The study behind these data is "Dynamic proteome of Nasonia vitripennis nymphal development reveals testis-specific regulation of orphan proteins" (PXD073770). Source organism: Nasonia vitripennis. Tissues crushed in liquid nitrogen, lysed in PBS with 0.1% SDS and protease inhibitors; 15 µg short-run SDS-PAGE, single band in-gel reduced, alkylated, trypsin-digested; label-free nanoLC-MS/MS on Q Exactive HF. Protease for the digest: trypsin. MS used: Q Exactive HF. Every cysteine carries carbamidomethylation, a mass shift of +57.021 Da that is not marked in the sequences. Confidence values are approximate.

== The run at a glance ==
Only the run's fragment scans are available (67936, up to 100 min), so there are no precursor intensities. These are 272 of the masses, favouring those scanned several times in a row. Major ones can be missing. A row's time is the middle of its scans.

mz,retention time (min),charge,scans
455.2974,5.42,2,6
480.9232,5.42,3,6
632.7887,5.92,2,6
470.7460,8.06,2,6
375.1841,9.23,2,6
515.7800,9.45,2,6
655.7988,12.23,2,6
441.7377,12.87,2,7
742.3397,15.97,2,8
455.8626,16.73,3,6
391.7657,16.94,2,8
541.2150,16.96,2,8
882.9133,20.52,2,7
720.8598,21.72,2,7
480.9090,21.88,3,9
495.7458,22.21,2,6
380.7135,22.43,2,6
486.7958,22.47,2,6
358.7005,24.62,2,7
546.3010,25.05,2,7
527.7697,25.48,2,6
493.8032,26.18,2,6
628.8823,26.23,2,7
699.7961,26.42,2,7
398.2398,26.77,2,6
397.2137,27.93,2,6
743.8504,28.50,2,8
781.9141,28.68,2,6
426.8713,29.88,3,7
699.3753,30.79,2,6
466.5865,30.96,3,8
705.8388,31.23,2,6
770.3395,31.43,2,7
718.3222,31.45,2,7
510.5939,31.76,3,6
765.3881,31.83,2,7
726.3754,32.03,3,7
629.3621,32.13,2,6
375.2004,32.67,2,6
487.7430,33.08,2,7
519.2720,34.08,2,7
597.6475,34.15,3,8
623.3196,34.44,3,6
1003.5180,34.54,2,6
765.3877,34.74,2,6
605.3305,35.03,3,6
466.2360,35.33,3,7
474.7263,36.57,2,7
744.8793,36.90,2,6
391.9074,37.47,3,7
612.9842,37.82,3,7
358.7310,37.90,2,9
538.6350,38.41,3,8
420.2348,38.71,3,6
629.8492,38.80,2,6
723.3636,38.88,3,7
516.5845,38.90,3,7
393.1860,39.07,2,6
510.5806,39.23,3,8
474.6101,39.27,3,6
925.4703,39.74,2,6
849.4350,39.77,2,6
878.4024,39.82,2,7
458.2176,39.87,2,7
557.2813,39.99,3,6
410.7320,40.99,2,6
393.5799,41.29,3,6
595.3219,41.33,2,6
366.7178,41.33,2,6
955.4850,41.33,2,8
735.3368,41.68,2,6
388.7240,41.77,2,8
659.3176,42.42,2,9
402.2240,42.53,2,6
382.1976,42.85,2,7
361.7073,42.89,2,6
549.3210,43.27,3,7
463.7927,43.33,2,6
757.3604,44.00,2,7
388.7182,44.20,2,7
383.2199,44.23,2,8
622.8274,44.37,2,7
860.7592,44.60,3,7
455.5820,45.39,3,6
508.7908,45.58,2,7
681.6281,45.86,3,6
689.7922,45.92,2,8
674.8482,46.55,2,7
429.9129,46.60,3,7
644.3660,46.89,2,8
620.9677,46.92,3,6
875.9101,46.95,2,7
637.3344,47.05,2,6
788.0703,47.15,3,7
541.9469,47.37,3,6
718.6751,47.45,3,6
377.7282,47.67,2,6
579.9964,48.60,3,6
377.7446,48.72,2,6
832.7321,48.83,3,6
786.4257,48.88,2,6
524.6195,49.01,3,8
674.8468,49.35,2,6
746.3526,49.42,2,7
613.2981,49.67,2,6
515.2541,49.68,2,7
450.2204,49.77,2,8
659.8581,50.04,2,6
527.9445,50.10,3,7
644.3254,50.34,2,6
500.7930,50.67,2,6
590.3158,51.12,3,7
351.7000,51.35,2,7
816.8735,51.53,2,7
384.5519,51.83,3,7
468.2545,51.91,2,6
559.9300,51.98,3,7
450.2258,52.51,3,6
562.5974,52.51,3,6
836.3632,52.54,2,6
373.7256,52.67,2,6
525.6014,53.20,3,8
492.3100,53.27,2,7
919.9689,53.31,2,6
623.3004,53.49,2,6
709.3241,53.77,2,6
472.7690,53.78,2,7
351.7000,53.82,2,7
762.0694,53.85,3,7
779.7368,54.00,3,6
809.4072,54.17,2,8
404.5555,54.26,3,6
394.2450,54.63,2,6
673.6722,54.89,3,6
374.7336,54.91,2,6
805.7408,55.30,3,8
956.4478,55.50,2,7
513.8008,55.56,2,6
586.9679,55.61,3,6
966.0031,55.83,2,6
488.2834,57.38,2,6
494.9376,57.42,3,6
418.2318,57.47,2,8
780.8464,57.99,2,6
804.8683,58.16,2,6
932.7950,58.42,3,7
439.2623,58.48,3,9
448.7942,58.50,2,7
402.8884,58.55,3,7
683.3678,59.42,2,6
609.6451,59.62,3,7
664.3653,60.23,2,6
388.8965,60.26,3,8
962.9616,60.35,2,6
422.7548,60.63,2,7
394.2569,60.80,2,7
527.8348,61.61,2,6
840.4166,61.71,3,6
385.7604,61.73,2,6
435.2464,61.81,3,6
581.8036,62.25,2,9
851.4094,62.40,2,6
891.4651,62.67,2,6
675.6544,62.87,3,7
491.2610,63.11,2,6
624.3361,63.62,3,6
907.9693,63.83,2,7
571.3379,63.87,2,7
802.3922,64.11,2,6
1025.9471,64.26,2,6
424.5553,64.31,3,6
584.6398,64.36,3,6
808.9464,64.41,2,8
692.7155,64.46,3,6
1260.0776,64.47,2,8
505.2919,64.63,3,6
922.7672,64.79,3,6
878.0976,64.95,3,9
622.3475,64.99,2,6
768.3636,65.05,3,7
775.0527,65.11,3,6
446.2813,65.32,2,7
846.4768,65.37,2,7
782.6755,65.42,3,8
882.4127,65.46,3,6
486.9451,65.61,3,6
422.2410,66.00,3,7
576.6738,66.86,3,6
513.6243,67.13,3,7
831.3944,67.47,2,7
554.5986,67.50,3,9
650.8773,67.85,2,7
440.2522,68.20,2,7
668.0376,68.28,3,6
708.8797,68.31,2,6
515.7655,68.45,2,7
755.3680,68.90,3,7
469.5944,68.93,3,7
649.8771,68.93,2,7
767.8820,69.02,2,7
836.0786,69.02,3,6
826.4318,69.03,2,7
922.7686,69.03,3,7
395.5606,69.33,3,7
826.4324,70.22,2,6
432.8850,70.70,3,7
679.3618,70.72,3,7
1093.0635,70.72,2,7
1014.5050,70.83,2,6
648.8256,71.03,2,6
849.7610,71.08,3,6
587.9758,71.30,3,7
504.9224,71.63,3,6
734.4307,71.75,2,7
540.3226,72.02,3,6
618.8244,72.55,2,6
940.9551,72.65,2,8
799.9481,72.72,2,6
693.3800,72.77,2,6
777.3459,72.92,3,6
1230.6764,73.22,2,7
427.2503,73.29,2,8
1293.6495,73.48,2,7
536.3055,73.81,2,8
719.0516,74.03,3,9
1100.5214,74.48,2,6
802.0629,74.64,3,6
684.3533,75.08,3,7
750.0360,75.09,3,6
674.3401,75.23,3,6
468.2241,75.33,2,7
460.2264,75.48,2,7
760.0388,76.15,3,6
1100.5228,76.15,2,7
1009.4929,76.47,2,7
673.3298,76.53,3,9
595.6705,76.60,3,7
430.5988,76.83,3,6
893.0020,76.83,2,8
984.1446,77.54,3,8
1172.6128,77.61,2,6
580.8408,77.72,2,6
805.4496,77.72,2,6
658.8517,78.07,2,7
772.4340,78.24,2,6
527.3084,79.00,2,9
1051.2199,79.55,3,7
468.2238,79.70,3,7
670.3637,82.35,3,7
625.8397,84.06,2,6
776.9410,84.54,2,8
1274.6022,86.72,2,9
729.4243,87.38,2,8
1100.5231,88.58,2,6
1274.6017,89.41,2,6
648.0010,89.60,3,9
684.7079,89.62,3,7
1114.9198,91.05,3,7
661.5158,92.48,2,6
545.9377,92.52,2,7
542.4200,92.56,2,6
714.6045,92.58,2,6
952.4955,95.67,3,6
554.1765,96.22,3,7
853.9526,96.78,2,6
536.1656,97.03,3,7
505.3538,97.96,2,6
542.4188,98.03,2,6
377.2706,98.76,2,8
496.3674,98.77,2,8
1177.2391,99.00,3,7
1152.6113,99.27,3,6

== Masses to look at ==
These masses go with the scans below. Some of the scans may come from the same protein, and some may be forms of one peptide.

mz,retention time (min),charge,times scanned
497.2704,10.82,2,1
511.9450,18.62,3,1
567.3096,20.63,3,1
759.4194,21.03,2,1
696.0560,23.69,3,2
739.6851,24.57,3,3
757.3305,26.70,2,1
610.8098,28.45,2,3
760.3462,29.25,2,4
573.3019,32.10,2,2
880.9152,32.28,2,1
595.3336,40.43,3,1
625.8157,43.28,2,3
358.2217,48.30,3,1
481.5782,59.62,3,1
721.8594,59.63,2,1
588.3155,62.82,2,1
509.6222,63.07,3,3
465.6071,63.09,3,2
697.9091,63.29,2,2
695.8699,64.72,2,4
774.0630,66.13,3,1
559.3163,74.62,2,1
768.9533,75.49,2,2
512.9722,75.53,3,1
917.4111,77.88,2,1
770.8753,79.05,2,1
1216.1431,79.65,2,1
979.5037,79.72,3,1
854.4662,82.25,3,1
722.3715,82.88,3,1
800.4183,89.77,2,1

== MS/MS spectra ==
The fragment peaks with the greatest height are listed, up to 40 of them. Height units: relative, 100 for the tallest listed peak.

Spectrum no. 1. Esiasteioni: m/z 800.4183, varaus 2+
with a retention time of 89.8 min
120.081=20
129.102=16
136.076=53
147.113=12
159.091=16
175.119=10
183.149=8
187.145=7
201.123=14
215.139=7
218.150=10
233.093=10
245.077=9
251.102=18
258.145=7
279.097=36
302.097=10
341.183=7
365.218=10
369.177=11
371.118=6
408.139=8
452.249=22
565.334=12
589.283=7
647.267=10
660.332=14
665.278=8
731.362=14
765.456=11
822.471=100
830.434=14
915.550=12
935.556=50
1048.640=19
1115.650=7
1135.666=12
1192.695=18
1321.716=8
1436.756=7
Call: YDEGSLIGSLLSFAK
Reliability: secure, 99%
Next best: none in contention
Labelled peaks: 120.081 imm F, 129.102 y1-18, 136.076 imm Y, 147.113 y1, 201.123 y2-17, 218.150 y2, 245.077 int DE, 251.102 a2, 258.145 int GSL, 279.097 b2, 302.097 int DEG, 365.218 y3, 408.139 b3, 452.249 y4, 565.334 y5, 647.267 b6-18, 665.278 b6, 765.456 y7, 822.471 y8, 935.556 y9, 1048.640 y10, 1135.666 y11, 1192.695 y12, 1436.756 y14

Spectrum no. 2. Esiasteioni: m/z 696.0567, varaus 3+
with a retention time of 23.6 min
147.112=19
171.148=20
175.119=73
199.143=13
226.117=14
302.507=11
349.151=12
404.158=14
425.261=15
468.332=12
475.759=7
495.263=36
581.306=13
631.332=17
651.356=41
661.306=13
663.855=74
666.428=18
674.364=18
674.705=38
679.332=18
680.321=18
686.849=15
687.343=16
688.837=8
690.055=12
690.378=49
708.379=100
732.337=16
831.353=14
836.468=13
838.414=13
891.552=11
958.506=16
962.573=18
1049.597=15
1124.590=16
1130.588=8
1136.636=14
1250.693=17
Call: VVLRPTPQASSNKGPELHR
Reliability: secure, 99%
Next best: none in contention
Labelled peaks: 171.148 a2, 175.119 y1, 199.143 b2, 226.117 int PQ, 425.261 y3, 468.332 b4, 475.759 y8^2, 651.356 y5, 666.428 b6, 690.055 precursor-18^3, 690.378 precursor-17^3, 708.379 y6, 836.468 y7, 891.552 b8, 962.573 b9, 1049.597 b10, 1124.590 y10, 1136.636 b11, 1250.693 b12

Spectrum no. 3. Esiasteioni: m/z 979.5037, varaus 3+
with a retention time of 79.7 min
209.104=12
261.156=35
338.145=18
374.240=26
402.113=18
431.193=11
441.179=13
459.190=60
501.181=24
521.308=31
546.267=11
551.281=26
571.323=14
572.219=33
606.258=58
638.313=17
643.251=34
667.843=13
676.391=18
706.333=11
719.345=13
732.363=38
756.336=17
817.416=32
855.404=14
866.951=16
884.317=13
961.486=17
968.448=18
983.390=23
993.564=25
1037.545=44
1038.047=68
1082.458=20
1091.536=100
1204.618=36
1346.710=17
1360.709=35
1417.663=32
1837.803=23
Call: AHEPKPITM(ox)IAEEIGVLPNELSPYGSK
Reliability: probable, 90%
Next best: none in contention
Labelled peaks: 209.104 b2, 338.145 b3, 546.267 y10^2, 551.281 y5, 638.313 y6, 667.843 b12^2, 732.363 b13^2, 817.416 b15^2, 866.951 b16^2, 1091.536 y10, 1204.618 y11, 1360.709 y13

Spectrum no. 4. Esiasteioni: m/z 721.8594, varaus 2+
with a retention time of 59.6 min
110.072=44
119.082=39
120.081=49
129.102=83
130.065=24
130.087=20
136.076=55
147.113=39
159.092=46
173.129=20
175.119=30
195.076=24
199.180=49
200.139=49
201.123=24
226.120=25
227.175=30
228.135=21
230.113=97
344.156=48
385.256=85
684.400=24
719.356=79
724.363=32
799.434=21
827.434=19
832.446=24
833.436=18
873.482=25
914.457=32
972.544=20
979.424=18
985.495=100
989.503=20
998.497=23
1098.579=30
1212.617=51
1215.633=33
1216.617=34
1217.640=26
Call: FGYDKLPLCMAK
Reliability: probable, 90%
Next best: none in contention
Labelled peaks: 120.081 imm F, 129.102 y1-18, 130.087 y1-17, 136.076 imm Y, 147.113 y1, 200.139 y2-18, 201.123 y2-17, 719.356 y6, 724.363 b6, 832.446 y7

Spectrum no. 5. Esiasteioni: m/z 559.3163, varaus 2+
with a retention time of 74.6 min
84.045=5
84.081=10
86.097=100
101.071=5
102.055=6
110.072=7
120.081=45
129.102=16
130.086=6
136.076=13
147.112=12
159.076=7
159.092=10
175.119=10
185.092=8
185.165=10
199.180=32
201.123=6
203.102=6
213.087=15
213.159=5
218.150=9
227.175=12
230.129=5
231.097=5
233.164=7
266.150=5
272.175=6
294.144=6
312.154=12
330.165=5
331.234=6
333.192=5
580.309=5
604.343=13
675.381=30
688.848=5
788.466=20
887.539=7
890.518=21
Call: ETVLASWLAK
Reliability: secure, 99%
Next best: none in contention
Labelled peaks: 84.045 imm E-18, 84.081 imm K-17, 86.097 imm L/I, 102.055 a1, 129.102 y1-18, 130.086 y1-17, 147.112 y1, 159.076 int AS, 159.092 imm W, 185.165 int VL-28, 201.123 y2-17, 203.102 a2, 213.087 b2-18, 213.159 int VL, 218.150 y2, 231.097 b2, 312.154 b3-18, 330.165 b3, 331.234 y3, 604.343 y5, 675.381 y6, 788.466 y7, 887.539 y8

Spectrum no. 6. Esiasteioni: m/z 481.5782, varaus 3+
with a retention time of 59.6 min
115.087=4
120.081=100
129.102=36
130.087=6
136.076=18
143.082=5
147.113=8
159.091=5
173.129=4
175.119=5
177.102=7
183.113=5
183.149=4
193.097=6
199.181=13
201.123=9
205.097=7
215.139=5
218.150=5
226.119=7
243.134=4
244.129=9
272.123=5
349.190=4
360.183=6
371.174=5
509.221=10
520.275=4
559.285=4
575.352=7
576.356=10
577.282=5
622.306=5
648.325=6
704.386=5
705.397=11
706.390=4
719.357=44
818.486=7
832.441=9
Same neutral mass as scan 4, at another charge and at about the same time. Recurring here: scan 4's y1, y6 and y7.
Call: FGYDKLPLCMAK
Reliability: secure, 99%
Next best: none in contention
Labelled peaks: 120.081 imm F, 129.102 y1-18, 130.087 y1-17, 136.076 imm Y, 147.113 y1, 177.102 a2, 201.123 y2-17, 205.097 b2, 218.150 y2, 244.129 int DK, 349.190 y3, 360.183 y6^2, 371.174 int PLC, 509.221 y4, 520.275 int YDKL, 622.306 y5, 648.325 y11^2, 719.357 y6, 832.441 y7

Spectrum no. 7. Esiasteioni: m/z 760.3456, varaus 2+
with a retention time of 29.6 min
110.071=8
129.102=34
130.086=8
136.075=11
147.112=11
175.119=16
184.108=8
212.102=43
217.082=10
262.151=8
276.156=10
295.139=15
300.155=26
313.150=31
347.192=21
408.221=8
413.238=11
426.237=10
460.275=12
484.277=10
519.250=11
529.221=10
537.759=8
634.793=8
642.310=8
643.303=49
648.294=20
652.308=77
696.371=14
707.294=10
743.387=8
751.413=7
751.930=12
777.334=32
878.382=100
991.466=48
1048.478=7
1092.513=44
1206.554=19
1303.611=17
Call: TDPNTLTEEEQSR
Reliability: secure, 99%
Next best: none in contention
Labelled peaks: 175.119 y1, 184.108 int PN-28, 212.102 int PN, 217.082 b2, 262.151 y2, 295.139 int PNT-18, 313.150 int PNT, 426.237 int PNTL, 519.250 y4, 529.221 b5, 537.759 y9-18^2, 642.310 b6, 643.303 y11-18^2, 648.294 y5, 652.308 y11^2, 777.334 y6, 878.382 y7, 991.466 y8, 1092.513 y9, 1206.554 y10, 1303.611 y11

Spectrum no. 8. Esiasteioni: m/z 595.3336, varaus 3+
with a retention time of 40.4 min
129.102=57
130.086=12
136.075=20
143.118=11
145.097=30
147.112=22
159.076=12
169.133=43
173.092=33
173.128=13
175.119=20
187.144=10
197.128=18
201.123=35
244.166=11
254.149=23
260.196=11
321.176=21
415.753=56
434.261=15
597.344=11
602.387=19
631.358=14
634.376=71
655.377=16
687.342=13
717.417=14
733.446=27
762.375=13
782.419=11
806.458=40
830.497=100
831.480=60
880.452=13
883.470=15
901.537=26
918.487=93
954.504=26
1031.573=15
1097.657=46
Call: ATGQSNKPVAPVSLISSK
Reliability: secure, 99%
Next best: none in contention
Labelled peaks: 129.102 y1-18, 130.086 y1-17, 145.097 a2, 147.112 y1, 169.133 int PV-28, 173.092 b2, 173.128 int SL-28, 197.128 int PV, 201.123 int SL, 321.176 y3, 415.753 y8^2, 434.261 y4, 634.376 y6, 687.342 b7, 733.446 y7, 806.458 y16^2, 830.497 y8, 883.470 b9, 901.537 y9, 954.504 b10, 1097.657 y11
Likely also present: GTISNDGATILK [z=2] - 159.076 b2, 260.196 y2, 602.387 y6, 717.417 y7, 918.487 y9, 1031.573 y10

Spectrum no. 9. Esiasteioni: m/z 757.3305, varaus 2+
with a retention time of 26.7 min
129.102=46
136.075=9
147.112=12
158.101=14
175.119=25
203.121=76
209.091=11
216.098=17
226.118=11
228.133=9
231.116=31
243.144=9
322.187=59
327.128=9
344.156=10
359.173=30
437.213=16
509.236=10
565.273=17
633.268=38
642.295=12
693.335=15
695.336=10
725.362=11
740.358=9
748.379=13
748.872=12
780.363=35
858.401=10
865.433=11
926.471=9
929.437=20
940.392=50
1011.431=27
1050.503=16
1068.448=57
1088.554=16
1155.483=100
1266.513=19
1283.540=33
Call: MVQSGACSQQDFR
Reliability: secure, 99%
Next best: none in contention
Labelled peaks: 175.119 y1, 203.121 a2, 216.098 int QS, 228.133 int VQ, 231.116 b2, 322.187 y2, 344.156 int SQQ, 359.173 b3, 437.213 y3, 565.273 y4, 633.268 y11-18^2, 693.335 y5, 780.363 y6, 940.392 y7, 1011.431 y8, 1068.448 y9, 1155.483 y10, 1266.513 y11-17, 1283.540 y11

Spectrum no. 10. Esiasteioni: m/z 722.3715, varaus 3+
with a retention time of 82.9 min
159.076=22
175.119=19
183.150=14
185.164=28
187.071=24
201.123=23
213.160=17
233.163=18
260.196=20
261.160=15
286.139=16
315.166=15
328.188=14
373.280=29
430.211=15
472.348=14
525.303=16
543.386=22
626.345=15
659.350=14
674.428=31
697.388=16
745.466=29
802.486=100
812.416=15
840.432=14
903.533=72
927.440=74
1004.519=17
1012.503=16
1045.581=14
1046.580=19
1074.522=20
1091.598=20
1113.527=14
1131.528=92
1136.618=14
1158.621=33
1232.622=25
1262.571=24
Call: KGEPLTADDFGMTGAMAVLLK
Reliability: secure, 99%
Next best: none in contention
Labelled peaks: 159.076 int TG, 185.164 int VL-28, 187.071 int GE, 213.160 int VL, 260.196 y2, 315.166 b3, 373.280 y3, 472.348 y4, 525.303 b5, 543.386 y5, 626.345 b6, 674.428 y6, 697.388 b7, 745.466 y7, 802.486 y8, 812.416 b8, 903.533 y9, 927.440 b9, 1091.598 y11, 1113.527 b11-18, 1131.528 b11, 1262.571 b12

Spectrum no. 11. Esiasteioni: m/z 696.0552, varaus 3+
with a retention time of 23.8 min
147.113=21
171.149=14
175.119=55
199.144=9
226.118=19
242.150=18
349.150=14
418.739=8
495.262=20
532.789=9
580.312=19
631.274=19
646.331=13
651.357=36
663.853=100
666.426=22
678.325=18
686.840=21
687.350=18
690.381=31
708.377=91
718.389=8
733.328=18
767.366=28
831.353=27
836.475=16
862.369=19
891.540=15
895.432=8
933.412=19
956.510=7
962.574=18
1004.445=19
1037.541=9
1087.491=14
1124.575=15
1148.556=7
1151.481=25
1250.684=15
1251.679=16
Same precursor as scan 2 and at about the same time. Recurring here: scan 2's b8, b9, b12, y1, y5, y6, y7 and y10.
Call: VVLRPTPQASSNKGPELHR
Reliability: secure, 99%
Next best: none in contention
Labelled peaks: 171.149 a2, 175.119 y1, 199.144 b2, 226.118 int PQ, 418.739 y7^2, 651.357 y5, 666.426 b6, 690.381 precursor-17^3, 708.377 y6, 836.475 y7, 891.540 b8, 956.510 b18^2, 962.574 b9, 1037.541 y9, 1124.575 y10, 1250.684 b12, 1251.679 b12 isotope

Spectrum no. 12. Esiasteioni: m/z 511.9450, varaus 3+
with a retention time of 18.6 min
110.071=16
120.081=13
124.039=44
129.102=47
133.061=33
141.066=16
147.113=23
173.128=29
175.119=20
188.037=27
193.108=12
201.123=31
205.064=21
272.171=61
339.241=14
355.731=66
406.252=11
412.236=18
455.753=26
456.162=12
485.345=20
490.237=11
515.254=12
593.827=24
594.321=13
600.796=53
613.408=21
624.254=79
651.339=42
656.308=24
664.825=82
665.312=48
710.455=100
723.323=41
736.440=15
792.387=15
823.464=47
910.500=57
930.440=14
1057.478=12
Call: M(ox)HGGGPAVTPGAPLKK
Reliability: probable, 90%
Next best: none in contention
Labelled peaks: 110.071 imm H, 129.102 y1-18, 147.113 y1, 339.241 int PLK, 355.731 y7^2, 406.252 y8^2, 456.162 b5, 485.345 y4, 613.408 y6, 624.254 b7, 710.455 y7, 723.323 b8

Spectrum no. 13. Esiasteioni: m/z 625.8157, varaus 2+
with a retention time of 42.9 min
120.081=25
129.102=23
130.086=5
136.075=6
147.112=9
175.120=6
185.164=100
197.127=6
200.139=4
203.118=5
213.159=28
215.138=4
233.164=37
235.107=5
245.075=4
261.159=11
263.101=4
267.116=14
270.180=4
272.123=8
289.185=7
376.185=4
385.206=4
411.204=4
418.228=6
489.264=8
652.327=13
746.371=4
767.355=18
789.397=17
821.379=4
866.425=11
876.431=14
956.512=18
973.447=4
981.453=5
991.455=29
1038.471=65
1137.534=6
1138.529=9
Call: LVGDVDYAEAAK
Reliability: secure, 99%
Next best: none in contention
Labelled peaks: 129.102 y1-18, 130.086 y1-17, 136.075 imm Y, 147.112 y1, 185.164 a2, 200.139 y2-18, 213.159 b2, 235.107 int YA, 270.180 b3, 272.123 int VGD, 289.185 y3, 385.206 b4, 418.228 y4, 489.264 y5, 652.327 y6, 767.355 y7, 866.425 y8, 981.453 y9, 1038.471 y10, 1137.534 y11
Likely also present: LFDSPETESVK [z=2] - 261.159 b2, 376.185 b3, 789.397 y7, 876.431 y8, 991.455 y9, 1138.529 y10

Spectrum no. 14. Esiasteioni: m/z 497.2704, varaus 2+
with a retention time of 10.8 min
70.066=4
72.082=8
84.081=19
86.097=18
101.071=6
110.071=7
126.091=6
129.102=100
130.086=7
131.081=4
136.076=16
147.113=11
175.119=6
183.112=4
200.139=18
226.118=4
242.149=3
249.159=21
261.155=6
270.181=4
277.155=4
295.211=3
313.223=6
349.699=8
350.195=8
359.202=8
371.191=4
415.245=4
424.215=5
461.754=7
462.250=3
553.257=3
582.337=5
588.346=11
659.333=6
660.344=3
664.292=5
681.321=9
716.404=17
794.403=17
Call: AKIQEYNK
Reliability: secure, 99%
Next best: none in contention
Labelled peaks: 84.081 imm K-17, 86.097 imm L/I, 101.071 imm Q, 129.102 y1-18, 130.086 y1-17, 136.076 imm Y, 147.113 y1, 183.112 b2-17, 200.139 b2, 261.155 y2, 277.155 b5-17^2, 295.211 b3-18, 313.223 b3, 371.191 int IQE, 424.215 y3, 461.754 y7^2, 553.257 y4, 664.292 y5-17, 681.321 y5, 794.403 y6

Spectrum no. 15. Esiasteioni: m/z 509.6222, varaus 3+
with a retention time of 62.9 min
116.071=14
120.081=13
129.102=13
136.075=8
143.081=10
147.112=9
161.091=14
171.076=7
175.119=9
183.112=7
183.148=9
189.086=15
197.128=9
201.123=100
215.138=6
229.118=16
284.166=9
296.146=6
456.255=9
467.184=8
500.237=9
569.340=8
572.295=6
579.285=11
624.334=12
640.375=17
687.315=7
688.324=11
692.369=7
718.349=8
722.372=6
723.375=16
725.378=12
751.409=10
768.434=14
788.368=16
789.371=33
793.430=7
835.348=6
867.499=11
Call: STTSLGLVQALTAHK
Reliability: secure, 99%
Next best: none in contention
Labelled peaks: 129.102 y1-18, 147.112 y1, 161.091 a2, 171.076 b2-18, 189.086 b2, 456.255 y4, 569.340 y5, 640.375 y6, 751.409 y7-17, 768.434 y7, 867.499 y8

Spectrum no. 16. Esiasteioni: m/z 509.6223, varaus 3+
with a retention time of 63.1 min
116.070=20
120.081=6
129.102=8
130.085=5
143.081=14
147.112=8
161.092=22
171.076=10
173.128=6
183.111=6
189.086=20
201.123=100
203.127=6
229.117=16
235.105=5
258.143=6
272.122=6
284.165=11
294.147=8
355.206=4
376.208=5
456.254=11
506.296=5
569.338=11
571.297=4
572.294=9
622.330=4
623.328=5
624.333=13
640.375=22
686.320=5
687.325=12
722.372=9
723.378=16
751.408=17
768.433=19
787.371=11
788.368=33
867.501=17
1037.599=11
The same precursor as scan 15 and at about the same time. Recurring here: that scan's b2, y1, y4, y5, y6, y7 and y8.
Call: STTSLGLVQALTAHK
Reliability: secure, 99%
Next best: none in contention
Labelled peaks: 129.102 y1-18, 130.085 y1-17, 147.112 y1, 161.092 a2, 171.076 b2-18, 189.086 b2, 258.143 int SLG, 272.122 b3-18, 355.206 y3, 376.208 y7-17^2, 456.254 y4, 569.338 y5, 640.375 y6, 751.408 y7-17, 768.433 y7, 867.501 y8, 1037.599 y10

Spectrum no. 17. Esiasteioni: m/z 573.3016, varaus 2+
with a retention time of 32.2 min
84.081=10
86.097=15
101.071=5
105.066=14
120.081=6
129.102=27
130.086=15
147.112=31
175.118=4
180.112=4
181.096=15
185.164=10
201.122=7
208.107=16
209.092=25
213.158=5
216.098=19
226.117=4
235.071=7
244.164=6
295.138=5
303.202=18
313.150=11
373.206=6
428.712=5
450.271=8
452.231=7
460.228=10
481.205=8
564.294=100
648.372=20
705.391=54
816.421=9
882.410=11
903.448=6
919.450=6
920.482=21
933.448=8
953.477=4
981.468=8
Call: QPSQGPTFGVK
Reliability: secure, 99%
Next best: none in contention
Labelled peaks: 84.081 imm K-17, 101.071 a1, 120.081 imm F, 129.102 y1-18, 130.086 y1-17, 147.112 y1, 208.107 b2-18, 209.092 b2-17, 216.098 int SQ, 226.117 b2, 295.138 b3-18, 303.202 y3, 313.150 b3, 450.271 y4, 452.231 y9-17^2, 481.205 b5-17, 564.294 precursor-18^2, 648.372 y6, 705.391 y7, 816.421 y8-17, 882.410 b9-18, 903.448 y9-17, 920.482 y9, 981.468 b10-18

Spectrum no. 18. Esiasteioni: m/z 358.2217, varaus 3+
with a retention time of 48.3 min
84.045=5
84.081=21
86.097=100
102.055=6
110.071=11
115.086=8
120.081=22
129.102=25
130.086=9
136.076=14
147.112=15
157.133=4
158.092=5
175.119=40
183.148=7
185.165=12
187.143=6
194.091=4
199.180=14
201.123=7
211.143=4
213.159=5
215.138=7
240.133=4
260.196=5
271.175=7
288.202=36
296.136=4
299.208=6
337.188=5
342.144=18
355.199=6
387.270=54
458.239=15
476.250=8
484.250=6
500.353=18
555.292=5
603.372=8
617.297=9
Call: EKFAPLVLR
Reliability: secure, 99%
Next best: none in contention
Labelled peaks: 84.045 imm E-18, 84.081 imm K-17, 86.097 imm L/I, 102.055 a1, 120.081 imm F, 158.092 y1-17, 175.119 y1, 183.148 int PL-28, 185.165 int LV-28, 211.143 int PL, 213.159 int LV, 240.133 b2-18, 271.175 y2-17, 288.202 y2, 299.208 y5^2, 387.270 y3, 458.239 b4-18, 476.250 b4, 500.353 y4, 555.292 b5-18

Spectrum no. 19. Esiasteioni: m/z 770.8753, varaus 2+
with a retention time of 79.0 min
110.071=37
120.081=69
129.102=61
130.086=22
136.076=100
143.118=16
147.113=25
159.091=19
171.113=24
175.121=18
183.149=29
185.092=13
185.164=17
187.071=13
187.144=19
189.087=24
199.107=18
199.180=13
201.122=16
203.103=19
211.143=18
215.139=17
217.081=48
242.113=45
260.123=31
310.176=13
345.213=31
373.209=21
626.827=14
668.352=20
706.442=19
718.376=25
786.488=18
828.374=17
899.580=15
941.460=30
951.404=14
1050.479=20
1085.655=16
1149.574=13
Call: EGTPTLLNCLMYK at M+1
Reliability: probable, 90%
Next best: none in contention
Labelled peaks: 129.102 y1-18, 130.086 y1-17, 136.076 imm Y, 147.113 y1, 187.071 b2, 260.123 a3, 310.176 y2, 626.827 y10^2, 828.374 y6, 941.460 y7

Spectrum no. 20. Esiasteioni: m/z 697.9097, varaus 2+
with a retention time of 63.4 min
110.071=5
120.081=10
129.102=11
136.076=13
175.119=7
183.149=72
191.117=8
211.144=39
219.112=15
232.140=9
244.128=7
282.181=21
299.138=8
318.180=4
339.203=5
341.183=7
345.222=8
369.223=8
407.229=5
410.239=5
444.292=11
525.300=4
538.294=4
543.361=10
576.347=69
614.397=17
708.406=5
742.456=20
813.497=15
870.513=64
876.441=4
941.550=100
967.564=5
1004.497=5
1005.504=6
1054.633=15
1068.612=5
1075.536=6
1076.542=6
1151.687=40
Call: SGVPIAGAQAVVLGR
Reliability: secure, 99%
Next best: none in contention
Labelled peaks: 175.119 y1, 183.149 int PI-28, 211.144 int PI, 232.140 y2, 244.128 b3, 282.181 int PIA, 339.203 int PIAG, 341.183 b4, 345.222 y3, 410.239 int PIAGA, 444.292 y4, 525.300 b6, 538.294 int PIAGAQ, 543.361 y5, 576.347 y12^2, 614.397 y6, 742.456 y7, 813.497 y8, 870.513 y9, 941.550 y10, 1054.633 y11, 1151.687 y12

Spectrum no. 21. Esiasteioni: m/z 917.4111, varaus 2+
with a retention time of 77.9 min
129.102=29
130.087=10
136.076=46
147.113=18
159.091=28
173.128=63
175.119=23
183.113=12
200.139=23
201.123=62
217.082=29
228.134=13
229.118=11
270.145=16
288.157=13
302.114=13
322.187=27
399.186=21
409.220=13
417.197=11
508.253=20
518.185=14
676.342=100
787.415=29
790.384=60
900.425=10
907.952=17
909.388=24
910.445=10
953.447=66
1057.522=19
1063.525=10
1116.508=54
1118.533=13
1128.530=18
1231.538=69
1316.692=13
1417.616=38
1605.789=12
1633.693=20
Call: SISEWDYYNPAGEFR
Reliability: secure, 99%
Next best: none in contention
Labelled peaks: 136.076 imm Y, 159.091 imm W, 173.128 a2, 175.119 y1, 183.113 b2-18, 201.123 b2, 217.082 int SE, 270.145 b3-18, 288.157 b3, 302.114 int WD, 322.187 y2, 399.186 b4-18, 417.197 b4, 508.253 y4, 518.185 int SEWD, 676.342 y6, 790.384 y7, 953.447 y8, 1116.508 y9, 1231.538 y10, 1417.616 y11, 1633.693 y13

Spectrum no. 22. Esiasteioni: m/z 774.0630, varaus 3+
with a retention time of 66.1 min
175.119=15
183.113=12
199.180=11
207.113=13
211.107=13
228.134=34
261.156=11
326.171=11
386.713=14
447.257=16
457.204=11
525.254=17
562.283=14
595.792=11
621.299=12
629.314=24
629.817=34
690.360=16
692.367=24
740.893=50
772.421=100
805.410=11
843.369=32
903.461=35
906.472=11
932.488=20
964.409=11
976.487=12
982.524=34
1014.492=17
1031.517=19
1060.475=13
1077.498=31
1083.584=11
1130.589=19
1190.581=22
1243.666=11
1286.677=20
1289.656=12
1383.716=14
Call: LNNDPDTHGIIVQMPLDSVNK
Reliability: probable, 90%
Next best: none in contention
Labelled peaks: 211.107 b2-17, 228.134 b2, 261.156 y2, 326.171 int PLD, 386.713 y7^2, 447.257 y4, 457.204 b4, 562.283 y5, 595.792 b11^2, 621.299 int PDTHGI, 772.421 y7, 903.461 y8, 932.488 y17^2, 964.409 b9, 1014.492 y9-17, 1031.517 y9, 1060.475 b10-17, 1077.498 b10, 1130.589 y10, 1190.581 b11, 1243.666 y11, 1289.656 b12

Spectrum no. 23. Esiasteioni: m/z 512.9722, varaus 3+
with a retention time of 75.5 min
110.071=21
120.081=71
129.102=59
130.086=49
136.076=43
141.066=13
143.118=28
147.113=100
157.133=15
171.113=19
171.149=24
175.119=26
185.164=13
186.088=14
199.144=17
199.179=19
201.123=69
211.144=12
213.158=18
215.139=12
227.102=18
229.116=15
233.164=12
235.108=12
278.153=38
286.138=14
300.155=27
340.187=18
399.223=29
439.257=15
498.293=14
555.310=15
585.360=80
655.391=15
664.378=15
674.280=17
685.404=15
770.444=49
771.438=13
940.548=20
Call: ADIVVVGIGQPELVK
Reliability: secure, 99%
Next best: none in contention
Labelled peaks: 129.102 y1-18, 130.086 y1-17, 147.113 y1, 300.155 b3, 340.187 int PEL, 399.223 b4, 439.257 int PELV, 498.293 b5, 585.360 y5, 770.444 y7, 940.548 y9

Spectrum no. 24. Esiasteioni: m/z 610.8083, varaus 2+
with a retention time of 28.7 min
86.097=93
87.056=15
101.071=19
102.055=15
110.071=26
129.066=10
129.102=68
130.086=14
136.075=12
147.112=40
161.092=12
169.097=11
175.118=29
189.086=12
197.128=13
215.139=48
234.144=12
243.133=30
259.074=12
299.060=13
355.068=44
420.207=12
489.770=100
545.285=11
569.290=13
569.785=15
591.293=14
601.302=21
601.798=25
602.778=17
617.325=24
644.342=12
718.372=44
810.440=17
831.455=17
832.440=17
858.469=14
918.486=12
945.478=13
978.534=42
Call: TSNSLTGDANIK
Reliability: secure, 99%
Next best: none in contention
Labelled peaks: 86.097 imm L/I, 87.056 imm N, 129.102 y1-18, 130.086 y1-17, 147.112 y1, 161.092 a2, 189.086 b2, 601.798 precursor-18^2, 617.325 y6, 718.372 y7, 831.455 y8, 918.486 y9

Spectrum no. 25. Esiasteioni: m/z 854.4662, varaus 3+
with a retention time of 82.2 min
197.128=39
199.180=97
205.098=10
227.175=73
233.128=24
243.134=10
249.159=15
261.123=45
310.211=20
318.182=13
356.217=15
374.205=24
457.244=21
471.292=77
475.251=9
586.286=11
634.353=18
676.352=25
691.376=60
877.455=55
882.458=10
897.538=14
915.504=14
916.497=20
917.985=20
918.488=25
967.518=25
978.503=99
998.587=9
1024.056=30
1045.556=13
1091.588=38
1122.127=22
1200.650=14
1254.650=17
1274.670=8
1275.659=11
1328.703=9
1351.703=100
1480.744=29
Call: FGIPVIVAINAHQSDTPAELQLVK at M+1
Reliability: probable, 90%
Next best: none in contention
Labelled peaks: 205.098 b2, 318.182 b3, 356.217 y6-18^2, 882.458 y16^2, 897.538 y8, 916.497 b18^2, 917.985 y17^2, 918.488 y17^2 isotope, 967.518 y18^2, 998.587 y9, 1024.056 y19^2, 1122.127 y21^2, 1200.650 y11, 1328.703 y12

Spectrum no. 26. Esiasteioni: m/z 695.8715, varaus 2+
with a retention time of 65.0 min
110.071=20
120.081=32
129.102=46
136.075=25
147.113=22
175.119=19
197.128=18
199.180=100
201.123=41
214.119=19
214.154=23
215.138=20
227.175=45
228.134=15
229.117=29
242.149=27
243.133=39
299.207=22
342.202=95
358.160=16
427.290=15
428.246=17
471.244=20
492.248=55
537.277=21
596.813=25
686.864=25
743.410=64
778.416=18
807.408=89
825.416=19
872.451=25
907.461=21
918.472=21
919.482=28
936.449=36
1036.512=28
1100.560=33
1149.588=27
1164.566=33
Call: QLLEEQITNFR
Reliability: secure, 99%
Next best: none in contention
Labelled peaks: 120.081 imm F, 175.119 y1, 214.154 a2, 242.149 b2, 537.277 y4, 686.864 precursor-18^2, 778.416 y6, 907.461 y7, 1036.512 y8, 1149.588 y9

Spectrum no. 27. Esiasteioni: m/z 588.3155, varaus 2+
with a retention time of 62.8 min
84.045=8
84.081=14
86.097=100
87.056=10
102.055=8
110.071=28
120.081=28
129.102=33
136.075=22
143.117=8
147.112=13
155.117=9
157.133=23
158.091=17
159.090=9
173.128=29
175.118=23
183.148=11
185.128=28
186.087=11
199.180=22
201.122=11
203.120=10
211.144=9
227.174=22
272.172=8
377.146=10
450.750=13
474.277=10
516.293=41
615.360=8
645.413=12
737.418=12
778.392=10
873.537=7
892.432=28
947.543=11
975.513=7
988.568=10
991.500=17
Call: unknown

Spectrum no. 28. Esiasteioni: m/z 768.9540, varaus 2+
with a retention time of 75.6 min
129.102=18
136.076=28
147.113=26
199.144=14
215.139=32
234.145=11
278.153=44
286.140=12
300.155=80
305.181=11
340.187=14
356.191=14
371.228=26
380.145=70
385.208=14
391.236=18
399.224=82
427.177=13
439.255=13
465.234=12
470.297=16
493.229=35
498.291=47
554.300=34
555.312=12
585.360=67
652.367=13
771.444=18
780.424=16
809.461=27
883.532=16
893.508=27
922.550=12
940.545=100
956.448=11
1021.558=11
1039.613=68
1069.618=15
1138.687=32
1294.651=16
The same neutral mass as scan 23, in a different charge state and at about the same time. Recurring here: that scan's b3, b4, b5, y1, y5 and y9.
Call: ADIVVVGIGQPELVK
Reliability: secure, 99%
Next best: none in contention
Labelled peaks: 129.102 y1-18, 147.113 y1, 199.144 int VV, 300.155 b3, 340.187 int PEL, 356.191 int GIGQ, 371.228 a4, 399.224 b4, 439.255 int PELV, 470.297 y4-18, 498.291 b5, 585.360 y5, 940.545 y9, 1039.613 y10, 1138.687 y11
Likely also present: ELSDAQLQSFLASK [z=2] - 234.145 y2, 305.181 y3, 652.367 y6, 780.424 y7, 893.508 y8

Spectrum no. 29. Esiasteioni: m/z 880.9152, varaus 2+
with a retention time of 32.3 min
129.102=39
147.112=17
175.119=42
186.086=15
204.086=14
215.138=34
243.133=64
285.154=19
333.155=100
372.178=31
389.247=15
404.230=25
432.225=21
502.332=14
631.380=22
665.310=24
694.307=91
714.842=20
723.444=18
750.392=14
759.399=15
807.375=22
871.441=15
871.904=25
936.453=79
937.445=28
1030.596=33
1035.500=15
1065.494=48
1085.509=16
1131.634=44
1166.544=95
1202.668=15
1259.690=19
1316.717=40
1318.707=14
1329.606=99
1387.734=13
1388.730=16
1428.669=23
Call: FGQVYTEGGKPSGYDR
Reliability: secure, 99%
Next best: none in contention
Labelled peaks: 175.119 y1, 186.086 int GQ, 285.154 int GQV, 333.155 b3, 404.230 a4, 432.225 b4, 665.310 y12^2, 694.307 y6, 714.842 y13^2, 807.375 y15^2, 871.904 precursor-18^2, 936.453 y9, 1065.494 y10, 1166.544 y11, 1329.606 y12, 1428.669 y13
Likely also present: LEEAGGATSAQIELNKK [z=2] - 147.112 y1, 243.133 b2, 372.178 b3, 389.247 y3, 502.332 y4, 631.380 y5, 1131.634 y10, 1202.668 y11, 1259.690 y12, 1316.717 y13

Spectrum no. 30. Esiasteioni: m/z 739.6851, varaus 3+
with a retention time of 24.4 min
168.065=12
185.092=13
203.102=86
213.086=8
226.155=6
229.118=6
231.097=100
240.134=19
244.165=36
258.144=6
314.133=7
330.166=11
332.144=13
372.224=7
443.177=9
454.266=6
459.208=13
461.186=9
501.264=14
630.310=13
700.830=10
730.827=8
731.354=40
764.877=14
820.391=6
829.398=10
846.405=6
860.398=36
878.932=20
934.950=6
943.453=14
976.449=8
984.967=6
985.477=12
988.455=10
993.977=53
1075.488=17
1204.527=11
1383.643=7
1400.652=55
Call: unassigned

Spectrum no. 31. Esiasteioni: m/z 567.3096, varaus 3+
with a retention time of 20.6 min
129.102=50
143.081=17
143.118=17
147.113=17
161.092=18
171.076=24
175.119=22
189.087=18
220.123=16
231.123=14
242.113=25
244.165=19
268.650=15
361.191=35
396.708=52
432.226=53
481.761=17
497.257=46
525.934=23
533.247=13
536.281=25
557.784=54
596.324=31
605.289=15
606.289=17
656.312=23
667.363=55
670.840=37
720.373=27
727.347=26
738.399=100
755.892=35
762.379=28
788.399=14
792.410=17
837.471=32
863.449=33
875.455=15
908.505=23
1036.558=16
Call: GR(me)GGPPQGAAVAAVGHGAR
Reliability: favoured, 80%
Next best: none in contention
Labelled peaks: 143.081 int AA, 175.119 y1, 220.123 b5^2, 268.650 b6^2, 361.191 b8^2, 396.708 b9^2, 432.226 b10^2, 481.761 b11^2, 497.257 y5, 596.324 y6, 667.363 y7, 738.399 y8, 792.410 b9, 837.471 y9, 863.449 b10, 908.505 y10, 1036.558 y12

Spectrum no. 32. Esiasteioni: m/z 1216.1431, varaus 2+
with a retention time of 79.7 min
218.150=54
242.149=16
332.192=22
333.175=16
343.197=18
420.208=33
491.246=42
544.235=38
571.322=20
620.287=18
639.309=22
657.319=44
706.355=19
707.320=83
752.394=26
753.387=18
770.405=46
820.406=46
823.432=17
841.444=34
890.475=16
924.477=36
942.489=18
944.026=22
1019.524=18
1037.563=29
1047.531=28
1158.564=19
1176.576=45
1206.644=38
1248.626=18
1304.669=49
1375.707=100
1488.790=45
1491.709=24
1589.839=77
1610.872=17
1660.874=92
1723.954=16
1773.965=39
Call: unidentified
Several fragments fit a peptide of similar m/z: IQTIENELDQTQEALM(ox)QVNAK [z=2] - 218.150 y2, 242.149 b2, 332.192 y3, 343.197 b3, 706.355 y6, 890.475 y8, 1019.524 y9, 1248.626 y11, 1491.709 y13

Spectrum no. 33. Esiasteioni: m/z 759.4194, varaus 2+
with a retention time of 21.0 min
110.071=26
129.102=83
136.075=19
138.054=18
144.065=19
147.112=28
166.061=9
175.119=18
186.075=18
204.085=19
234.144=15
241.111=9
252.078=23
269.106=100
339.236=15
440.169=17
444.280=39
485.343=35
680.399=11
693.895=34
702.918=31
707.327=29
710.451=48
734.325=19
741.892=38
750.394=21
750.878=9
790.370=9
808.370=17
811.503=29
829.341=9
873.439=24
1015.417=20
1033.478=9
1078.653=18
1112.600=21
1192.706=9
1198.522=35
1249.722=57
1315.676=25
Compared with scan 12, the neutral mass is about 15.99 Da lighter. Shared peaks include scan 12's y1, y4 and y7. Moved by the same mass: scan 12's b5 to 440.169, b8 to 707.327.
Call: MHGGGPAVTPGAPLKK
Reliability: secure, 99%
Next best: none in contention
Labelled peaks: 110.071 imm H, 129.102 y1-18, 147.112 y1, 241.111 a2, 269.106 b2, 339.236 int PLK, 440.169 b5, 485.343 y4, 693.895 y15^2, 707.327 b8, 710.451 y7, 790.370 b9-18, 808.370 b9, 811.503 y8, 1033.478 b12, 1078.653 y11, 1192.706 y13, 1249.722 y14

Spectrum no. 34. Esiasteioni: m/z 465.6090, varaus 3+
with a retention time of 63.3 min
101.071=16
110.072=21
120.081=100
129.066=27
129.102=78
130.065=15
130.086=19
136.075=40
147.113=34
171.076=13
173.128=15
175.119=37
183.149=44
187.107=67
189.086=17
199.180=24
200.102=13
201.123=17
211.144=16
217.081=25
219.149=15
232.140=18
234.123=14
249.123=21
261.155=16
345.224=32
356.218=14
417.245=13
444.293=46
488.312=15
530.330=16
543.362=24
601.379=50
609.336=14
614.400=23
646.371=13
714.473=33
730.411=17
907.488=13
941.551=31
Same neutral mass as scan 20, at another charge and at about the same time. Recurring here: that scan's y1, y2, y3, y4, y5, y6 and y10.
Call: SGVPIAGAQAVVLGR
Reliability: secure, 98%
Next best: none in contention
Labelled peaks: 101.071 imm Q, 175.119 y1, 232.140 y2, 345.224 y3, 444.293 y4, 543.362 y5, 614.400 y6, 941.551 y10

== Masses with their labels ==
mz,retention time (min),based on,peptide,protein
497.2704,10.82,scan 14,AKIQEYNK,"C-1-tetrahydrofolate synthase, cytoplasmic (A0A7M7QCK2)"
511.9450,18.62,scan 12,M(ox)HGGGPAVTPGAPLKK,"C-1-tetrahydrofolate synthase, cytoplasmic (A0A7M7QCK2)"
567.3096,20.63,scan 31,GR(me)GGPPQGAAVAAVGHGAR (uncertain),"Calcium-dependent secretion activator (A0A7M7J6G4), if the peptide is right"
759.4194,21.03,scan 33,MHGGGPAVTPGAPLKK,"C-1-tetrahydrofolate synthase, cytoplasmic (A0A7M7QCK2)"
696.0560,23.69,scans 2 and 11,VVLRPTPQASSNKGPELHR,Calcium-dependent secretion activator (A0A7M7J6G4)
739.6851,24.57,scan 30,unknown,-
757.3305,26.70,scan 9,MVQSGACSQQDFR,Calcium-dependent secretion activator (A0A7M7J6G4)
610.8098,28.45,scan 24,TSNSLTGDANIK,"C-1-tetrahydrofolate synthase, cytoplasmic (A0A7M7QCK2)"
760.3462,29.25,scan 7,TDPNTLTEEEQSR,"C-1-tetrahydrofolate synthase, cytoplasmic (A0A7M7QCK2)"
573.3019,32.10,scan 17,QPSQGPTFGVK,"C-1-tetrahydrofolate synthase, cytoplasmic (A0A7M7QCK2)"
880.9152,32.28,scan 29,FGQVYTEGGKPSGYDR,Dolichyl-diphosphooligosaccharide--protein glycosyltransferase subunit STT3A (A0A7M7M7P2)
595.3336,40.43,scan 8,ATGQSNKPVAPVSLISSK,Calcium-dependent secretion activator (A0A7M7J6G4)
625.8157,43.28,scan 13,LVGDVDYAEAAK,"C-1-tetrahydrofolate synthase, cytoplasmic (A0A7M7QCK2)"
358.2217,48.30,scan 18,EKFAPLVLR,Calcium-dependent secretion activator (A0A7M7J6G4)
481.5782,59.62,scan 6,FGYDKLPLCMAK,"C-1-tetrahydrofolate synthase, cytoplasmic (A0A7M7QCK2)"
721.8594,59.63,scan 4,FGYDKLPLCMAK,"C-1-tetrahydrofolate synthase, cytoplasmic (A0A7M7QCK2)"
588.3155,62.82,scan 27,unknown,-
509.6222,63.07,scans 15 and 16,STTSLGLVQALTAHK,"C-1-tetrahydrofolate synthase, cytoplasmic (A0A7M7QCK2)"
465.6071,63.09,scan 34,SGVPIAGAQAVVLGR,"C-1-tetrahydrofolate synthase, cytoplasmic (A0A7M7QCK2)"
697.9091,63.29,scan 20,SGVPIAGAQAVVLGR,"C-1-tetrahydrofolate synthase, cytoplasmic (A0A7M7QCK2)"
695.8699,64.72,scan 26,QLLEEQITNFR,Calcium-dependent secretion activator (A0A7M7J6G4)
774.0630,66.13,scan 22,LNNDPDTHGIIVQMPLDSVNK,"C-1-tetrahydrofolate synthase, cytoplasmic (A0A7M7QCK2)"
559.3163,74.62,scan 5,ETVLASWLAK,Calcium-dependent secretion activator (A0A7M7J6G4)
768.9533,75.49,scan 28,ADIVVVGIGQPELVK,"C-1-tetrahydrofolate synthase, cytoplasmic (A0A7M7QCK2)"
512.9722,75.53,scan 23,ADIVVVGIGQPELVK,"C-1-tetrahydrofolate synthase, cytoplasmic (A0A7M7QCK2)"
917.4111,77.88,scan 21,SISEWDYYNPAGEFR,Dolichyl-diphosphooligosaccharide--protein glycosyltransferase subunit STT3A (A0A7M7M7P2)
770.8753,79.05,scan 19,EGTPTLLNCLMYK at M+1,Dolichyl-diphosphooligosaccharide--protein glycosyltransferase subunit STT3A (A0A7M7M7P2)
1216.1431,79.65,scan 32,unknown,-
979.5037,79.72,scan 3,AHEPKPITM(ox)IAEEIGVLPNELSPYGSK,"C-1-tetrahydrofolate synthase, cytoplasmic (A0A7M7QCK2)"
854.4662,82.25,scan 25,FGIPVIVAINAHQSDTPAELQLVK at M+1,"C-1-tetrahydrofolate synthase, cytoplasmic (A0A7M7QCK2)"
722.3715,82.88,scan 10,KGEPLTADDFGMTGAMAVLLK,"C-1-tetrahydrofolate synthase, cytoplasmic (A0A7M7QCK2)"
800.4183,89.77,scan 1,YDEGSLIGSLLSFAK,Calcium-dependent secretion activator (A0A7M7J6G4)

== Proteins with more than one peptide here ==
- Scans 1, 2, 5, 8, 9, 11, 18 and 26: 7 peptides of Calcium-dependent secretion activator (A0A7M7J6G4). These scans cover residues 262-274, 297-306, 562-580, 713-730, 872-882, 1047-1055 and 1224-1238 of its 1421 residues. Scan 31 may belong here too.
- Scans 3, 4, 6, 7, 10, 12, 13, 14, 15, 16, 17, 20, 22, 23, 24, 25, 28, 33 and 34: 14 peptides of C-1-tetrahydrofolate synthase, cytoplasmic (A0A7M7QCK2). These scans cover residues 105-125, 175-189, 225-239, 268-279, 341-367, 403-417, 427-437, 521-533, 612-632, 722-737, 764-787 and 863-894 of its 951 residues.
- Scans 19, 21 and 29: 3 peptides of Dolichyl-diphosphooligosaccharide--protein glycosyltransferase subunit STT3A (A0A7M7M7P2). These scans cover residues 614-628, 632-644 and 650-665 of its 705 residues.